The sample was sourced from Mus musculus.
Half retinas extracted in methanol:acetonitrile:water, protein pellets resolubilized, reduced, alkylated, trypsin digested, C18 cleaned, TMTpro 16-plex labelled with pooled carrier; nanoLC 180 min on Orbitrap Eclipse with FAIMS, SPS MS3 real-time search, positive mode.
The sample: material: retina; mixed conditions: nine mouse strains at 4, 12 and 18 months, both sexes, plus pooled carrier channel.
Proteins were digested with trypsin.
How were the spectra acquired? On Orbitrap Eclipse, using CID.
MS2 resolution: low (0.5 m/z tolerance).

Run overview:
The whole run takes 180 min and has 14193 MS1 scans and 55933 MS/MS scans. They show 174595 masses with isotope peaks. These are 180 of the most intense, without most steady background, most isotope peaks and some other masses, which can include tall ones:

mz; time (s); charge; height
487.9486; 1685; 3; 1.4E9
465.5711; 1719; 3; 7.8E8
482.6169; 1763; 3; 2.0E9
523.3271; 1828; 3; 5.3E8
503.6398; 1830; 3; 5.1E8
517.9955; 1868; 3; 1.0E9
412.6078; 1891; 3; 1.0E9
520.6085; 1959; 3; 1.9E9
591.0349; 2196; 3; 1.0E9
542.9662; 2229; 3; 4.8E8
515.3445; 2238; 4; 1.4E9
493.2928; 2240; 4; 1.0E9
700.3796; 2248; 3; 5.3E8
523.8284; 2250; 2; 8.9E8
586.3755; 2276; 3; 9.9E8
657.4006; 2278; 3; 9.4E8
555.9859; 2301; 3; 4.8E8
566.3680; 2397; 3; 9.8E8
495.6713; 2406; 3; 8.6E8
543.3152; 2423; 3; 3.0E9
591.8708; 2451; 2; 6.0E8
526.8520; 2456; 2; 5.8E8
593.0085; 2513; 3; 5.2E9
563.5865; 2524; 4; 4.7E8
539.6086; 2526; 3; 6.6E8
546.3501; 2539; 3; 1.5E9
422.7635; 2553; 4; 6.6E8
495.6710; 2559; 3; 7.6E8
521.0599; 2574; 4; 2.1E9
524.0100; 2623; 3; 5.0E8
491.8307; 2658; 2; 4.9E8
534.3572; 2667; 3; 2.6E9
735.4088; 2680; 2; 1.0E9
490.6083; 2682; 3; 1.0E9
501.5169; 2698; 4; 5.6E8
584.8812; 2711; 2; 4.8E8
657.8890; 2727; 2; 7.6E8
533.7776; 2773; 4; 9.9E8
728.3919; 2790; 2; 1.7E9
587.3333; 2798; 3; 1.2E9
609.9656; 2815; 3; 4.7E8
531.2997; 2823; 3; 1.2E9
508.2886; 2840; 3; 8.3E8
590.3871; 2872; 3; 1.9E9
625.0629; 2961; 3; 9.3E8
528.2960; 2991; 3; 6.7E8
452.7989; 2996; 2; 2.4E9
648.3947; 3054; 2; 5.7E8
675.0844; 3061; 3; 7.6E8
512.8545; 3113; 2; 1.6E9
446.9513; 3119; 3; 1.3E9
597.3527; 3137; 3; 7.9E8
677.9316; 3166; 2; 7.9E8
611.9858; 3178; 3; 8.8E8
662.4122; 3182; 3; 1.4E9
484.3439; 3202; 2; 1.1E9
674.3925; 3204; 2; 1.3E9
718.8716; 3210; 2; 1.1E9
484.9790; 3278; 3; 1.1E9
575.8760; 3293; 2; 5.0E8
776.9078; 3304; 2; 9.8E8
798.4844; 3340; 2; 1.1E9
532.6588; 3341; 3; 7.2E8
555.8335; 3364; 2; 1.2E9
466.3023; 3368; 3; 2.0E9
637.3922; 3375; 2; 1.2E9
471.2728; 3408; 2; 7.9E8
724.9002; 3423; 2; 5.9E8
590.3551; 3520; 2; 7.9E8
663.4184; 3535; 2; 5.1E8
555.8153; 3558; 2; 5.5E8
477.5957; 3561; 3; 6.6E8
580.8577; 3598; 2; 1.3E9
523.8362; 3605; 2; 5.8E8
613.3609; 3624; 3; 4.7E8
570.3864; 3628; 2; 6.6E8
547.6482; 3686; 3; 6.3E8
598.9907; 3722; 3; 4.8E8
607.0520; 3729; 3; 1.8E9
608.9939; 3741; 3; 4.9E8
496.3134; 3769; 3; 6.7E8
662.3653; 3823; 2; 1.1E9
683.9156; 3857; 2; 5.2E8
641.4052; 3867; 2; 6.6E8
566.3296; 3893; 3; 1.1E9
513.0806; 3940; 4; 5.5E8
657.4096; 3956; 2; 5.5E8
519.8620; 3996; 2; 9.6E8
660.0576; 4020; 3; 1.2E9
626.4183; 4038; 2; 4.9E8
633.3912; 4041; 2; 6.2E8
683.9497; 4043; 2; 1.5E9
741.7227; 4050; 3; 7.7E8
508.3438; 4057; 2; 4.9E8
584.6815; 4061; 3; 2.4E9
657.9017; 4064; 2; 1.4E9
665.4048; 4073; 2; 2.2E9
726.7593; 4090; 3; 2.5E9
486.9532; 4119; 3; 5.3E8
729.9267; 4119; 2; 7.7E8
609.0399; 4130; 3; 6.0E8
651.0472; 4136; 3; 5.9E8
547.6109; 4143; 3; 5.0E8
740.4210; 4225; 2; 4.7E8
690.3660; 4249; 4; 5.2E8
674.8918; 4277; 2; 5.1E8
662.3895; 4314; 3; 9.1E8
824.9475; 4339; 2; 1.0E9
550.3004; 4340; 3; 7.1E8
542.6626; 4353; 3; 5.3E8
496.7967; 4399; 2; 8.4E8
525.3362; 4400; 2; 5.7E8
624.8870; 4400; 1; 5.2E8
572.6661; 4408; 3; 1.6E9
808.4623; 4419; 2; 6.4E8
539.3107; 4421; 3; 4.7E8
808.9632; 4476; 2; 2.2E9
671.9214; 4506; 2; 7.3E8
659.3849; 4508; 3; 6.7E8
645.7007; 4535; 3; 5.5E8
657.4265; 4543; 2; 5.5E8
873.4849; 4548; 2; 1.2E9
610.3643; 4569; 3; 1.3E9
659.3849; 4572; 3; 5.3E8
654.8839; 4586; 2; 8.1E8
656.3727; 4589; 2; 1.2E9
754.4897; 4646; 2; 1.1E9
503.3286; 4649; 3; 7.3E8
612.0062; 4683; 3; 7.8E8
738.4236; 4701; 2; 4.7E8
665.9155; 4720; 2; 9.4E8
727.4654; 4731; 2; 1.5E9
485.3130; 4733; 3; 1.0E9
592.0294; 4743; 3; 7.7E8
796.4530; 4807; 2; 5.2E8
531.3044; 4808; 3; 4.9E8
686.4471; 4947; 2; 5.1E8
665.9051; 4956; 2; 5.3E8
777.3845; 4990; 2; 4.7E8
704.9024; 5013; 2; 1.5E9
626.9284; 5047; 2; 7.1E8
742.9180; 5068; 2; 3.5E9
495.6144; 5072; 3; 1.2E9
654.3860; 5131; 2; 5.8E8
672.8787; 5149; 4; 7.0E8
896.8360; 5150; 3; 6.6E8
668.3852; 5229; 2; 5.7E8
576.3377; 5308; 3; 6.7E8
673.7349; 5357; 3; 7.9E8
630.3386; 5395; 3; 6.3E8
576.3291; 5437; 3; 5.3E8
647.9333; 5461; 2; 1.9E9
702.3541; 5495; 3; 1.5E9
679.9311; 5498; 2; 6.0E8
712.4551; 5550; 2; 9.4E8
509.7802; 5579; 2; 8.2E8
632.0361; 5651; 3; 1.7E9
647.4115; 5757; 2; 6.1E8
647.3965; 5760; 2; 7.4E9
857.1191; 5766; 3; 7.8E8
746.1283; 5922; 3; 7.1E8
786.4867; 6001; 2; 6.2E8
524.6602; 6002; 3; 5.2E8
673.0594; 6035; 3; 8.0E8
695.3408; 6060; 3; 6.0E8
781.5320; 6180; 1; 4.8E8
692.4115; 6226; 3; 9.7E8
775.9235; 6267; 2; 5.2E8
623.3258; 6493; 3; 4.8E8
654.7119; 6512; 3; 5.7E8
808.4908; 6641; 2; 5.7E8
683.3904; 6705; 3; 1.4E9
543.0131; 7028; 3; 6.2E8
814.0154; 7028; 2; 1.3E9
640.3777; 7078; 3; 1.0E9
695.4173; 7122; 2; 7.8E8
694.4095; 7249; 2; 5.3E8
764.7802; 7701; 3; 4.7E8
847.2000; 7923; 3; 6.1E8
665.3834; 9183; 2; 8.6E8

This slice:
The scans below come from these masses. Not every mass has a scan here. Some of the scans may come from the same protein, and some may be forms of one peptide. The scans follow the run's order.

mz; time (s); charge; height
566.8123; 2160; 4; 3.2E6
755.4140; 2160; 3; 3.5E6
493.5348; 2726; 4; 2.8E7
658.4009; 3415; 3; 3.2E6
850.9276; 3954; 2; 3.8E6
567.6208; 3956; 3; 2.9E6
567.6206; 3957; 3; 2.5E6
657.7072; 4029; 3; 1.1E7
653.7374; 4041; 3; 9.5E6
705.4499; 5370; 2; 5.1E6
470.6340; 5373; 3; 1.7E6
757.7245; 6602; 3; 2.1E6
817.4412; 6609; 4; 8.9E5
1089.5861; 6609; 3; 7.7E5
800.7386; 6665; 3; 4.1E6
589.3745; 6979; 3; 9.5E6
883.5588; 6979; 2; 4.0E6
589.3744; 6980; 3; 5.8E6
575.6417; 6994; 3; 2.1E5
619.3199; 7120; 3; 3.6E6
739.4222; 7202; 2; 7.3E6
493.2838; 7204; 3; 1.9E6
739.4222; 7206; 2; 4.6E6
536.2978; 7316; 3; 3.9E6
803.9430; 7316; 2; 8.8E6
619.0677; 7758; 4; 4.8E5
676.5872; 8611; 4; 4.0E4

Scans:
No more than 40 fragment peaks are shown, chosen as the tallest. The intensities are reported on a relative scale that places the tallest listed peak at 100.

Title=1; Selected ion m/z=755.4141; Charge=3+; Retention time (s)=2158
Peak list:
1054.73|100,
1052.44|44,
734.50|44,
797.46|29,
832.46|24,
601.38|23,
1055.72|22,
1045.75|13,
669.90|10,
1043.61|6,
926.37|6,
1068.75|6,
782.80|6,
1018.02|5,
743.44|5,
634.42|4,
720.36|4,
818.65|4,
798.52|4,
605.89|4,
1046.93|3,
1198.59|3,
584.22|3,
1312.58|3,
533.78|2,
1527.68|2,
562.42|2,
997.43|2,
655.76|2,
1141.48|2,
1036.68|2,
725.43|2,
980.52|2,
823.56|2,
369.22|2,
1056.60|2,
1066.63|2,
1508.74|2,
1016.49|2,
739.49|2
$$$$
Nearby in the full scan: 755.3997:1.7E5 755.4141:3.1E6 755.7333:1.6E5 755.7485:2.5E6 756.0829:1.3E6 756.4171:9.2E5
Likeliest peptide: [TMTpro]-K[TMTpro]GGGGTGSGAEPVPGASNR
Estimated confidence: very strong, 99%
Could also be: none close
Fragment matches: b6++ 533.78; y6-NH3 584.22; y6 601.38; b8++ 605.89; b9++ 634.42; b10++ or y15-H2O++ 669.90; b11++ 734.50; y8 797.46; y8 13C 798.52; a3 823.56; b13++ 832.46; y9 926.37; y10 997.43; b18++ 1045.75; y11 1054.73; y11 13C 1055.72; b6 1066.63; y12 1141.48; y13 1198.59; y18 1527.68

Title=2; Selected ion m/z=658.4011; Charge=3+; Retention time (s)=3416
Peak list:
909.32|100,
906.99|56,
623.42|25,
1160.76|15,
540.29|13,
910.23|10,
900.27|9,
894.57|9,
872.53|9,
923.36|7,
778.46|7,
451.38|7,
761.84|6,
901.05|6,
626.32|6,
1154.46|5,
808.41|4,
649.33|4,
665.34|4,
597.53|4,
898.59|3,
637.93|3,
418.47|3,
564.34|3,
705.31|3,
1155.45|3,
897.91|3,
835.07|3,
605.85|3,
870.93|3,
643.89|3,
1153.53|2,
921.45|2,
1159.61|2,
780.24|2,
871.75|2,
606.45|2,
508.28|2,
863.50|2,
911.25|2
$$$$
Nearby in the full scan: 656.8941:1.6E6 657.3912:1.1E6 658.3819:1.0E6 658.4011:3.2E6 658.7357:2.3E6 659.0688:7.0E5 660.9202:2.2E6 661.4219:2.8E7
Likeliest peptide: [TMTpro]-LNK[TMTpro]DNDTLK[TMTpro]
Estimated confidence: strong, 90%
Could also be: none close
Fragment matches: b1 418.47; y1 451.38; b4++ 540.29; y2 564.34; b5++ 597.53; y8++ 778.46; y5 894.57

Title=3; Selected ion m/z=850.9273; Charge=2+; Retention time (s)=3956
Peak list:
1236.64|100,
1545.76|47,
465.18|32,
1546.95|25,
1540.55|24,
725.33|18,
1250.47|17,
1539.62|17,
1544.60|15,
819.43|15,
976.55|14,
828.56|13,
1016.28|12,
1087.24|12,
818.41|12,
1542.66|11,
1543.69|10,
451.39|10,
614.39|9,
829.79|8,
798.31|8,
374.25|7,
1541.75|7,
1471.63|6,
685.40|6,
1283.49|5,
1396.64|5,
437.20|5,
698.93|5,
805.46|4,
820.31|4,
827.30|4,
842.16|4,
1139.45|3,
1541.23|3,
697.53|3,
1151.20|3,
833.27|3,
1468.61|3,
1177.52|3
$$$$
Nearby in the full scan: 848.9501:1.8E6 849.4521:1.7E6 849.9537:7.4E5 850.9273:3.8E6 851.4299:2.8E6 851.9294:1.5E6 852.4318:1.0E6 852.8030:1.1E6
Likeliest peptide: [TMTpro]-C[Carbamidomethyl]PYMC[Carbamidomethyl]AYK[TMTpro]
Estimated confidence: very strong, 99%
Could also be: none close
Fragment matches: a1 437.20; y1 451.39; b1 465.18; y2 614.39; y3 685.40; b3 725.33; y5 976.55; b5 1016.28; y6 1139.45; y7 1236.64; b7 1250.47

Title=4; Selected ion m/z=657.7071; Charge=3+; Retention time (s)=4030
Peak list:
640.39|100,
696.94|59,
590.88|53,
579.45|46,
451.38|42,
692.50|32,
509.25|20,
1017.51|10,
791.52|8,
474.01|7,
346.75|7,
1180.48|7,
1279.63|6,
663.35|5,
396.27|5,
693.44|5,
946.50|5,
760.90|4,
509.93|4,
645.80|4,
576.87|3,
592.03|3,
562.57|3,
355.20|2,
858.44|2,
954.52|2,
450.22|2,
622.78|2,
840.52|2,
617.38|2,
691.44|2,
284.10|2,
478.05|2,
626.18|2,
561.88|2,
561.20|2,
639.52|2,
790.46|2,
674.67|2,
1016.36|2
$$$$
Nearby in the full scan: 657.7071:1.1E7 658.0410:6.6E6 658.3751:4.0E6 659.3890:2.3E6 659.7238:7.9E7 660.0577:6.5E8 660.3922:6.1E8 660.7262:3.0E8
Likeliest peptide: [TMTpro]-ETQPGEAYVIQK[TMTpro]
Estimated confidence: very strong, 99%
Could also be: none close
Fragment matches: y3++ 346.75; y4++ 396.27; y1 451.38; b6++ 474.01; b7++ 509.25; y2 579.45; b8++ 590.88; b9++ 640.39; b3 663.35; y3 692.50; y3 13C 693.44; b10++ 696.94; y4 791.52; b6 946.50; y5 954.52; b7 1017.51; b8 1180.48; b9 1279.63

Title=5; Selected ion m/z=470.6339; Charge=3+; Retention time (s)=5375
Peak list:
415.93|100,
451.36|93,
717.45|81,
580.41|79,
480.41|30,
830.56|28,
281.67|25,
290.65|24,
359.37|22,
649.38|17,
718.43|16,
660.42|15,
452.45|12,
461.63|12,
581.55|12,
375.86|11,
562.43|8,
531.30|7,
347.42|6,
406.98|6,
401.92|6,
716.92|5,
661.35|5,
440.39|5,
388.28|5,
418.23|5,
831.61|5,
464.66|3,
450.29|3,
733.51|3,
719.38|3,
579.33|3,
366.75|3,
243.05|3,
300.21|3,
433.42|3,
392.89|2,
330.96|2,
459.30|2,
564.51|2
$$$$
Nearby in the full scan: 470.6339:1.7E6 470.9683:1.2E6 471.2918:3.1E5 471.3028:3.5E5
Likeliest peptide: [TMTpro]-ILEGLEK[TMTpro]
Estimated confidence: very strong, 98%
Could also be: none close
Fragment matches: y2++ 290.65; y3++ 347.42; b4++ 359.37; y4-H2O++ 366.75; y4++ 375.86; b5++ 415.93; b1 418.23; y5++ 440.39; y1 451.36; y1 13C 452.45; b6++ 480.41; b2 531.30; y2-H2O 562.43; y2 580.41; y2 13C 581.55; b3 660.42; b3 13C 661.35; b4 717.45; b4 13C 718.43; b5 830.56; b5 13C 831.61

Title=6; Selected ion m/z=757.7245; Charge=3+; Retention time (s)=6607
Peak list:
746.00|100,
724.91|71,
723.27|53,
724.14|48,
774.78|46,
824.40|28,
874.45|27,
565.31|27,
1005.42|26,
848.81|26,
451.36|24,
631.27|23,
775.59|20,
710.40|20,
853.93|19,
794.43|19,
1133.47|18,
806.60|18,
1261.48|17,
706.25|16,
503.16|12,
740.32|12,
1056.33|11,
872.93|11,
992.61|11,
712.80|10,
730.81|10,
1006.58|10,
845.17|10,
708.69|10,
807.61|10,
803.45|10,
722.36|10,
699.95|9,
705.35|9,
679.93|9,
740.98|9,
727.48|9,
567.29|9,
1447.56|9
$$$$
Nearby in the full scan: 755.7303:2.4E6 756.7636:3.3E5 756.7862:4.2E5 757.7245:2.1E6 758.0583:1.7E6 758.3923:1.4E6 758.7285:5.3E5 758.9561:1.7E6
Likeliest peptide: [TMTpro]-MQYFMQQWTGTNK[TMTpro]
Estimated confidence: very strong, 99%
Could also be: none close
Fragment matches: y1 451.36; b5++ 503.16; y2 565.31; b6++ 567.29; b7++ 631.27; y4-H2O 705.35; y4-NH3 706.25; y4 723.27; b9++ 774.78; b10-H2O++ 794.43; b10++ 803.45; y5 824.40; b11++ 853.93; b4 874.45; b5 1005.42; b5 13C 1006.58; b6 1133.47; b7 1261.48; b8 1447.56

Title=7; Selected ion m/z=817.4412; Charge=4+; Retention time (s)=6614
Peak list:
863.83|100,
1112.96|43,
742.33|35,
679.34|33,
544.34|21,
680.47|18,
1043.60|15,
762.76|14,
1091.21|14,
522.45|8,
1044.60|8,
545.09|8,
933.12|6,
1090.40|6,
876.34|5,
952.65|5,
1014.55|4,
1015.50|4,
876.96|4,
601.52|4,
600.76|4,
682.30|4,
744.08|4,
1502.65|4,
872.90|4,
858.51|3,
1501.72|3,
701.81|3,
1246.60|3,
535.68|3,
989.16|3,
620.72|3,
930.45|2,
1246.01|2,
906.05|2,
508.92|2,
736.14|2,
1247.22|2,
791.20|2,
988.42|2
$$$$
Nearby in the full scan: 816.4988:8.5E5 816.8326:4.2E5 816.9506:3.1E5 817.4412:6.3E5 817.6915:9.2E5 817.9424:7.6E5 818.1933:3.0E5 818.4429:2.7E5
Likeliest peptide: [TMTpro]-SSTVPPGLPVYLDLC[Carbamidomethyl]YIPNHSNSK[TMTpro]
Estimated confidence: strong, 90%
Could also be: none close
Fragment matches: b8++ 522.45; y7++ 544.34; b4 679.34; b4 13C 680.47; y9++ 682.30; y16+++ 742.33; y10++ 762.76; y5-H2O 858.51; y20+++ or b14-H2O++ 863.83; b7 930.45; y13++ 933.12; b15++ 952.65; y14++ 1014.55; b8 1043.60; b8 13C 1044.60; y16++ 1112.96; y19++ 1246.01

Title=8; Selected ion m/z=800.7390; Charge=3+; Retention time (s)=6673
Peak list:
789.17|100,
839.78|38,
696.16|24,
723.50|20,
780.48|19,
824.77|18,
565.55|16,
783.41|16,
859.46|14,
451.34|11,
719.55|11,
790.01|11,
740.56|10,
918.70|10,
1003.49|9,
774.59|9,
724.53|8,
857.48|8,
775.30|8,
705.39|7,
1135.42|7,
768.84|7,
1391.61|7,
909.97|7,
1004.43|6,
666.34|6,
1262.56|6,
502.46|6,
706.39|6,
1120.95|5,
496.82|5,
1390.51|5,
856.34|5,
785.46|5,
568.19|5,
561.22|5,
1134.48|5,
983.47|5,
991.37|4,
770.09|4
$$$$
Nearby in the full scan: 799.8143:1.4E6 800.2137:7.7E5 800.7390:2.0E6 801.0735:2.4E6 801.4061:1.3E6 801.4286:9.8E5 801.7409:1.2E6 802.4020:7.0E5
Compared with scan 6, the neutral mass is about 129.04 Da heavier. Recurring here: that scan's y1, y4 and y5. Moved by the same mass, divided by the ion's charge: scan 6's b4 to 1003.49 (b5 here), b5 to 1134.48 (b6 here), b6 to 1262.56 (b7 here), b7++ to 696.16 (b8++ here), b9++ to 839.78 (b10++ here).
Likeliest peptide: [TMTpro]-EMQYFMQQWTGTNK[TMTpro]
Estimated confidence: very strong, 99%
Could also be: none close
Fragment matches: y1 451.34; y2 or b2 565.55; y3 666.34; b8++ 696.16; y4-H2O 705.39; y4 723.50; y4 13C 724.53; b9++ 789.17; y5 824.77; b10++ 839.78; b4 856.34; y12++ or b12++ 918.70; b5 1003.49; b5 13C 1004.43; b6 1134.48; b7 1262.56

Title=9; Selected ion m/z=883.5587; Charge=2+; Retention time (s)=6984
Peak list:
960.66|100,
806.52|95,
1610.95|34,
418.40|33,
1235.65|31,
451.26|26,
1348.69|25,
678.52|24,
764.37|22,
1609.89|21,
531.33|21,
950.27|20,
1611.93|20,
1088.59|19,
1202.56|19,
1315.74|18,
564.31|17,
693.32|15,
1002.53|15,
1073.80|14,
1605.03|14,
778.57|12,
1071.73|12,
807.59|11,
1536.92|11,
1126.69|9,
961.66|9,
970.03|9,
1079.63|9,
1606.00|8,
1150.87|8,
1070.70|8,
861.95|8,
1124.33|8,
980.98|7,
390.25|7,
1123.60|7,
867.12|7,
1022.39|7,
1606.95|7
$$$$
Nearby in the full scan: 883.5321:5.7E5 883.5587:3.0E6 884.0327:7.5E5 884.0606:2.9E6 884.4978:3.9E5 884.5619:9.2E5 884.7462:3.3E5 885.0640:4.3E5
Likeliest peptide: [TMTpro]-LLFQPVAELK[TMTpro]
Estimated confidence: very strong, 99%
Could also be: none close
Fragment matches: a1 390.25; b1 418.40; y1 451.26; b2 531.33; y2 564.31; b3 678.52; y3 693.32; y4 764.37; a4 778.57; b4 806.52; b4 13C 807.59; y6 960.66; y6 13C 961.66; b6 1002.53; y7-H2O 1070.70; b7 1073.80; y7 1088.59; b8 1202.56; y8 1235.65; b9 1315.74; y9 1348.69

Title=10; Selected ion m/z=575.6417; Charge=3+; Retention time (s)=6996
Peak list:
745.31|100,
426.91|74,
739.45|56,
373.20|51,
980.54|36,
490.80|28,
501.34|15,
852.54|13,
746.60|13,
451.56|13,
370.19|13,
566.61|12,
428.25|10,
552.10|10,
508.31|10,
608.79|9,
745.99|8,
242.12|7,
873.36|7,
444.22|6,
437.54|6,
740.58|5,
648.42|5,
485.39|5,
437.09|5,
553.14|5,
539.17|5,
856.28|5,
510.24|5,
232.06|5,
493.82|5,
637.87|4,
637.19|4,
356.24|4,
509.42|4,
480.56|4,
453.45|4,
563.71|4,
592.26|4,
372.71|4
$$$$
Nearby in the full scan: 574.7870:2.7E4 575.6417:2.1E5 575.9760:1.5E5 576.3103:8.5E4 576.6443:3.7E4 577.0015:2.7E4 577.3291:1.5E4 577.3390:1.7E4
Likeliest peptide: [TMTpro]-TWFLQPFGPDGR
Estimated confidence: very strong, 99%
Could also be: none close
Fragment matches: y2 232.06; b3++ 370.19; y7++ 373.20; b4++ 426.91; y8-H2O++ 428.25; y8++ 437.54; y4 444.22; b5++ 490.80; y9++ 493.82; y5 501.34; b2 592.26; y6 648.42; b3 739.45; b3 13C 740.58; y7 745.31; b4 852.54; y8 873.36; b5 980.54

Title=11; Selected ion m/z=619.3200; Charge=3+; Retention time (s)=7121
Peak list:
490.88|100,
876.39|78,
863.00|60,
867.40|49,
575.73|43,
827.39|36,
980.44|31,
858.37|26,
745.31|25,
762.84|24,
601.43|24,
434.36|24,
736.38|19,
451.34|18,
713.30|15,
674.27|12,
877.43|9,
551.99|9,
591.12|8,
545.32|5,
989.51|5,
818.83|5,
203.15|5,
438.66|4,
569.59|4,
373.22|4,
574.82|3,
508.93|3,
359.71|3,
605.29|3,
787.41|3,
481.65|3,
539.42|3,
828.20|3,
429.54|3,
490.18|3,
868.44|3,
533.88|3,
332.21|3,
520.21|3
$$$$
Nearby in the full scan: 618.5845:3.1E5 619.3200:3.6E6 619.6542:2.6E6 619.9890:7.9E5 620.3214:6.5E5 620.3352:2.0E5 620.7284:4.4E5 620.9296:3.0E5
Likeliest peptide: [TMTpro]-TGDTGMLPANYVEAI
Estimated confidence: strong, 90%
Could also be: none close
Fragment matches: y2 203.15; y3 332.21; b6++ 434.36; b7++ 490.88; b8++ 539.42; b9++ 574.82; b11++ 713.30; b5 736.38; b12++ 762.84; b13++ 827.39; y8-H2O 858.37; b14++ 863.00; b6 867.40; b6 13C 868.44; y8 876.39; y8 13C 877.43; b7 980.44; y9 989.51

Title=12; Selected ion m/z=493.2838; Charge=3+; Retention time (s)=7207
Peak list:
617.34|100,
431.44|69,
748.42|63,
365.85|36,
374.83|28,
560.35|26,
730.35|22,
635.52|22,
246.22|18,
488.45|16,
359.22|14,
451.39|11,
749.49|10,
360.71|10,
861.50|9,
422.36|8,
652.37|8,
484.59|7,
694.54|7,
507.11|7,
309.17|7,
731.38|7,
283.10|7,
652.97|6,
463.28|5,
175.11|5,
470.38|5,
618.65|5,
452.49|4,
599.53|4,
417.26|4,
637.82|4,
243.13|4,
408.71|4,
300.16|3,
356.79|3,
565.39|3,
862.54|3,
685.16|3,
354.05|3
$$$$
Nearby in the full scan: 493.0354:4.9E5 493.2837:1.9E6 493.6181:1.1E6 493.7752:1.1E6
Likeliest peptide: [TMTpro]-WSGLLEELAR
Estimated confidence: very strong, 99%
Could also be: none close
Fragment matches: y1 175.11; y2 246.22; y5-H2O++ 300.16; y5++ 309.17; y6-H2O++ 356.79; y3 359.22; y6++ 365.85; b4++ 374.83; y7++ or b5-H2O++ 422.36; b5++ 431.44; a1 463.28; y4 488.45; b2-H2O or b7++ 560.35; y5 617.34; b3 635.52; b9++ 652.37; y6 or b4-H2O 730.35; b4 748.42; b4 13C 749.49; b5 861.50; b5 13C 862.54

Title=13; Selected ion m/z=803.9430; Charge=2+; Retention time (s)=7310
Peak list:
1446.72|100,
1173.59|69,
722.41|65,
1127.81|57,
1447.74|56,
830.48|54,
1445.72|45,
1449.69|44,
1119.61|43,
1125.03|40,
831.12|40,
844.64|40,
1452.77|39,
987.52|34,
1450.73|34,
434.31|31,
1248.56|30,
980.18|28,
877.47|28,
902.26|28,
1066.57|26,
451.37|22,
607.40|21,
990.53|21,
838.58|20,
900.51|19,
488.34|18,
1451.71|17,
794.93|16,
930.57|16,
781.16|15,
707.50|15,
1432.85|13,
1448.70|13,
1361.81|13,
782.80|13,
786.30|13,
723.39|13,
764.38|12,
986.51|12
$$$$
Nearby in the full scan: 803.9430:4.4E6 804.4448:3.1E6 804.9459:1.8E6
Against scan 12, the neutral mass is about 129.04 Da heavier. Recurring here: scan 12's y4. Moved by the same mass: that scan's b3 to 764.38 (b4 here), b4 to 877.47 (b5 here), b5 to 990.53 (b6 here).
Likeliest peptide: [TMTpro]-EWSGLLEELAR
Estimated confidence: very strong, 99%
Could also be: none close
Fragment matches: b1 434.31; y4 488.34; b3 707.50; b4 764.38; precursor-H2O++ 794.93; b5 877.47; y8 900.51; y9 987.52; b6 990.53; b7 1119.61; y10 1173.59; b8 1248.56; b9 1361.81; b10 1432.85

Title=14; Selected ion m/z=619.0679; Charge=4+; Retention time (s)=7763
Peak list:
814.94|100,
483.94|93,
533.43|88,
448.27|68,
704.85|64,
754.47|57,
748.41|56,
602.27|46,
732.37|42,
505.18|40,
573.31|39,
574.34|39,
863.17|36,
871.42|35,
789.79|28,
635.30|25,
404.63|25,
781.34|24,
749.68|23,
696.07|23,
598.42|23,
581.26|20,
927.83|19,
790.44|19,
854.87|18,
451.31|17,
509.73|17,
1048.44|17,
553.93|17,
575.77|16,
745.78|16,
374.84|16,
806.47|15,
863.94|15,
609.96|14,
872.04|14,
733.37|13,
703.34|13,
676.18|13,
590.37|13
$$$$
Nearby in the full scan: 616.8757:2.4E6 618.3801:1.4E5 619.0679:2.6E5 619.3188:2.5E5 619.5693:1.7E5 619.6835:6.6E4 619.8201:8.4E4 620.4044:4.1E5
Likeliest peptide: [TMTpro]-GDSALFAVNGFNMLINGGSER
Estimated confidence: strong, 90%
Could also be: none close
Fragment matches: b5++ 374.84; y4 448.27; y5 505.18; b9++ 590.37; y6-NH3 602.27; b10-H2O++ 609.96; b4 635.30; y13++ 704.85; y7 732.37; y7 13C 733.37; b5 748.41; b12++ 749.68; y14++ 754.47; y15++ 789.79; b13++ 814.94; b14++ 871.42

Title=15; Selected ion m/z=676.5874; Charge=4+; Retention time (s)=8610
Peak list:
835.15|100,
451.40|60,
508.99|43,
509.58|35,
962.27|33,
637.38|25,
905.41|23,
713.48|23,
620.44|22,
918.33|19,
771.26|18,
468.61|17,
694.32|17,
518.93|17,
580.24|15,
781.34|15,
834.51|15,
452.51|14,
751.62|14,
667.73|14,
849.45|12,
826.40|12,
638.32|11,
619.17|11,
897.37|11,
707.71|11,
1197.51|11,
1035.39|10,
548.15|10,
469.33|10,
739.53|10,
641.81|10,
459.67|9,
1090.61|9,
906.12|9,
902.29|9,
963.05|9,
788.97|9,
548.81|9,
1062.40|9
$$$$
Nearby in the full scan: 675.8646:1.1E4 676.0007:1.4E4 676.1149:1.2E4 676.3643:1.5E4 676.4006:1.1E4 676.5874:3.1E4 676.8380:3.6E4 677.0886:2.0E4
Likeliest peptide: [TMTpro]-EGGWDSVQDWMDVLSGGEK[TMTpro]
Estimated confidence: very strong, 99%
Could also be: none close
Fragment matches: y1 451.40; y1 13C 452.51; b3 548.15; y2 580.24; y9++ 620.44; y3 637.38; y3 13C 638.32; y4 694.32; y10++ 713.48; y11++ 771.26; y5 781.34; y12++ 835.15; b5 849.45; b13++ 905.41; b6-H2O 918.33; b14++ 962.27; b7 1035.39; b17++ 1062.40; y8-H2O 1090.61

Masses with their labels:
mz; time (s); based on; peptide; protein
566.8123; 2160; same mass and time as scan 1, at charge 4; [TMTpro]-K[TMTpro]GGGGTGSGAEPVPGASNR; Unc119
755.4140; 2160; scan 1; [TMTpro]-K[TMTpro]GGGGTGSGAEPVPGASNR; Unc119
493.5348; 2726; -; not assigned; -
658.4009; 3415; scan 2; [TMTpro]-LNK[TMTpro]DNDTLK[TMTpro]; Gorasp2
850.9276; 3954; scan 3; [TMTpro]-C[Carbamidomethyl]PYMC[Carbamidomethyl]AYK[TMTpro]; Pitpna
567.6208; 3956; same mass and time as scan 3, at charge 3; [TMTpro]-C[Carbamidomethyl]PYMC[Carbamidomethyl]AYK[TMTpro]; Pitpna
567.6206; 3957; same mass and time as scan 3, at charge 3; [TMTpro]-C[Carbamidomethyl]PYMC[Carbamidomethyl]AYK[TMTpro]; Pitpna
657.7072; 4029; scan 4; [TMTpro]-ETQPGEAYVIQK[TMTpro]; Map1b
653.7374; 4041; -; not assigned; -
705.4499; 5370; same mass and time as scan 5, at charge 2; [TMTpro]-ILEGLEK[TMTpro]; Map1b (or a close relative)
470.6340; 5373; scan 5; [TMTpro]-ILEGLEK[TMTpro]; Map1b (or a close relative)
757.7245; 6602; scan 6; [TMTpro]-MQYFMQQWTGTNK[TMTpro]; Map1b
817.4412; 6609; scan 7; [TMTpro]-SSTVPPGLPVYLDLC[Carbamidomethyl]YIPNHSNSK[TMTpro]; Map1b
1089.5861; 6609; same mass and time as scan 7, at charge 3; [TMTpro]-SSTVPPGLPVYLDLC[Carbamidomethyl]YIPNHSNSK[TMTpro]; Map1b
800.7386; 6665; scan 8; [TMTpro]-EMQYFMQQWTGTNK[TMTpro]; Map1b
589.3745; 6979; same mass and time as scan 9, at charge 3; [TMTpro]-LLFQPVAELK[TMTpro]; Pfkp
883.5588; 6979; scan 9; [TMTpro]-LLFQPVAELK[TMTpro]; Pfkp
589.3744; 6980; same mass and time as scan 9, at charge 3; [TMTpro]-LLFQPVAELK[TMTpro]; Pfkp
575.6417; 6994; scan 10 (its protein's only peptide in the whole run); [TMTpro]-TWFLQPFGPDGR; Thsd7a (rests on one peptide)
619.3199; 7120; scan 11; [TMTpro]-TGDTGMLPANYVEAI; Lasp1
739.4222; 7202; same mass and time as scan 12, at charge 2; [TMTpro]-WSGLLEELAR; Pfkp
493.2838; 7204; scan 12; [TMTpro]-WSGLLEELAR; Pfkp
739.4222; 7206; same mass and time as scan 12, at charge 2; [TMTpro]-WSGLLEELAR; Pfkp
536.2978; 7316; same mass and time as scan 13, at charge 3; [TMTpro]-EWSGLLEELAR; Pfkp
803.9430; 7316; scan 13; [TMTpro]-EWSGLLEELAR; Pfkp
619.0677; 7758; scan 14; [TMTpro]-GDSALFAVNGFNMLINGGSER; Map1b
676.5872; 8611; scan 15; [TMTpro]-EGGWDSVQDWMDVLSGGEK[TMTpro]; Abcd3

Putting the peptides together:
- Scans 4, 5, 6, 7, 8 and 14: 6 peptides of Microtubule-associated protein 1B (Map1b, P14873). These scans cover residues 270-290, 433-446, 498-504, 866-877 and 2343-2366 of its 2464 residues. 1 of the peptides could also come from a close relative.
- Scans 9, 12 and 13: 3 peptides of ATP-dependent 6-phosphofructokinase, platelet type (Pfkp, Q9WUA3). These scans cover residues 139-149 and 726-735 of its 784 residues.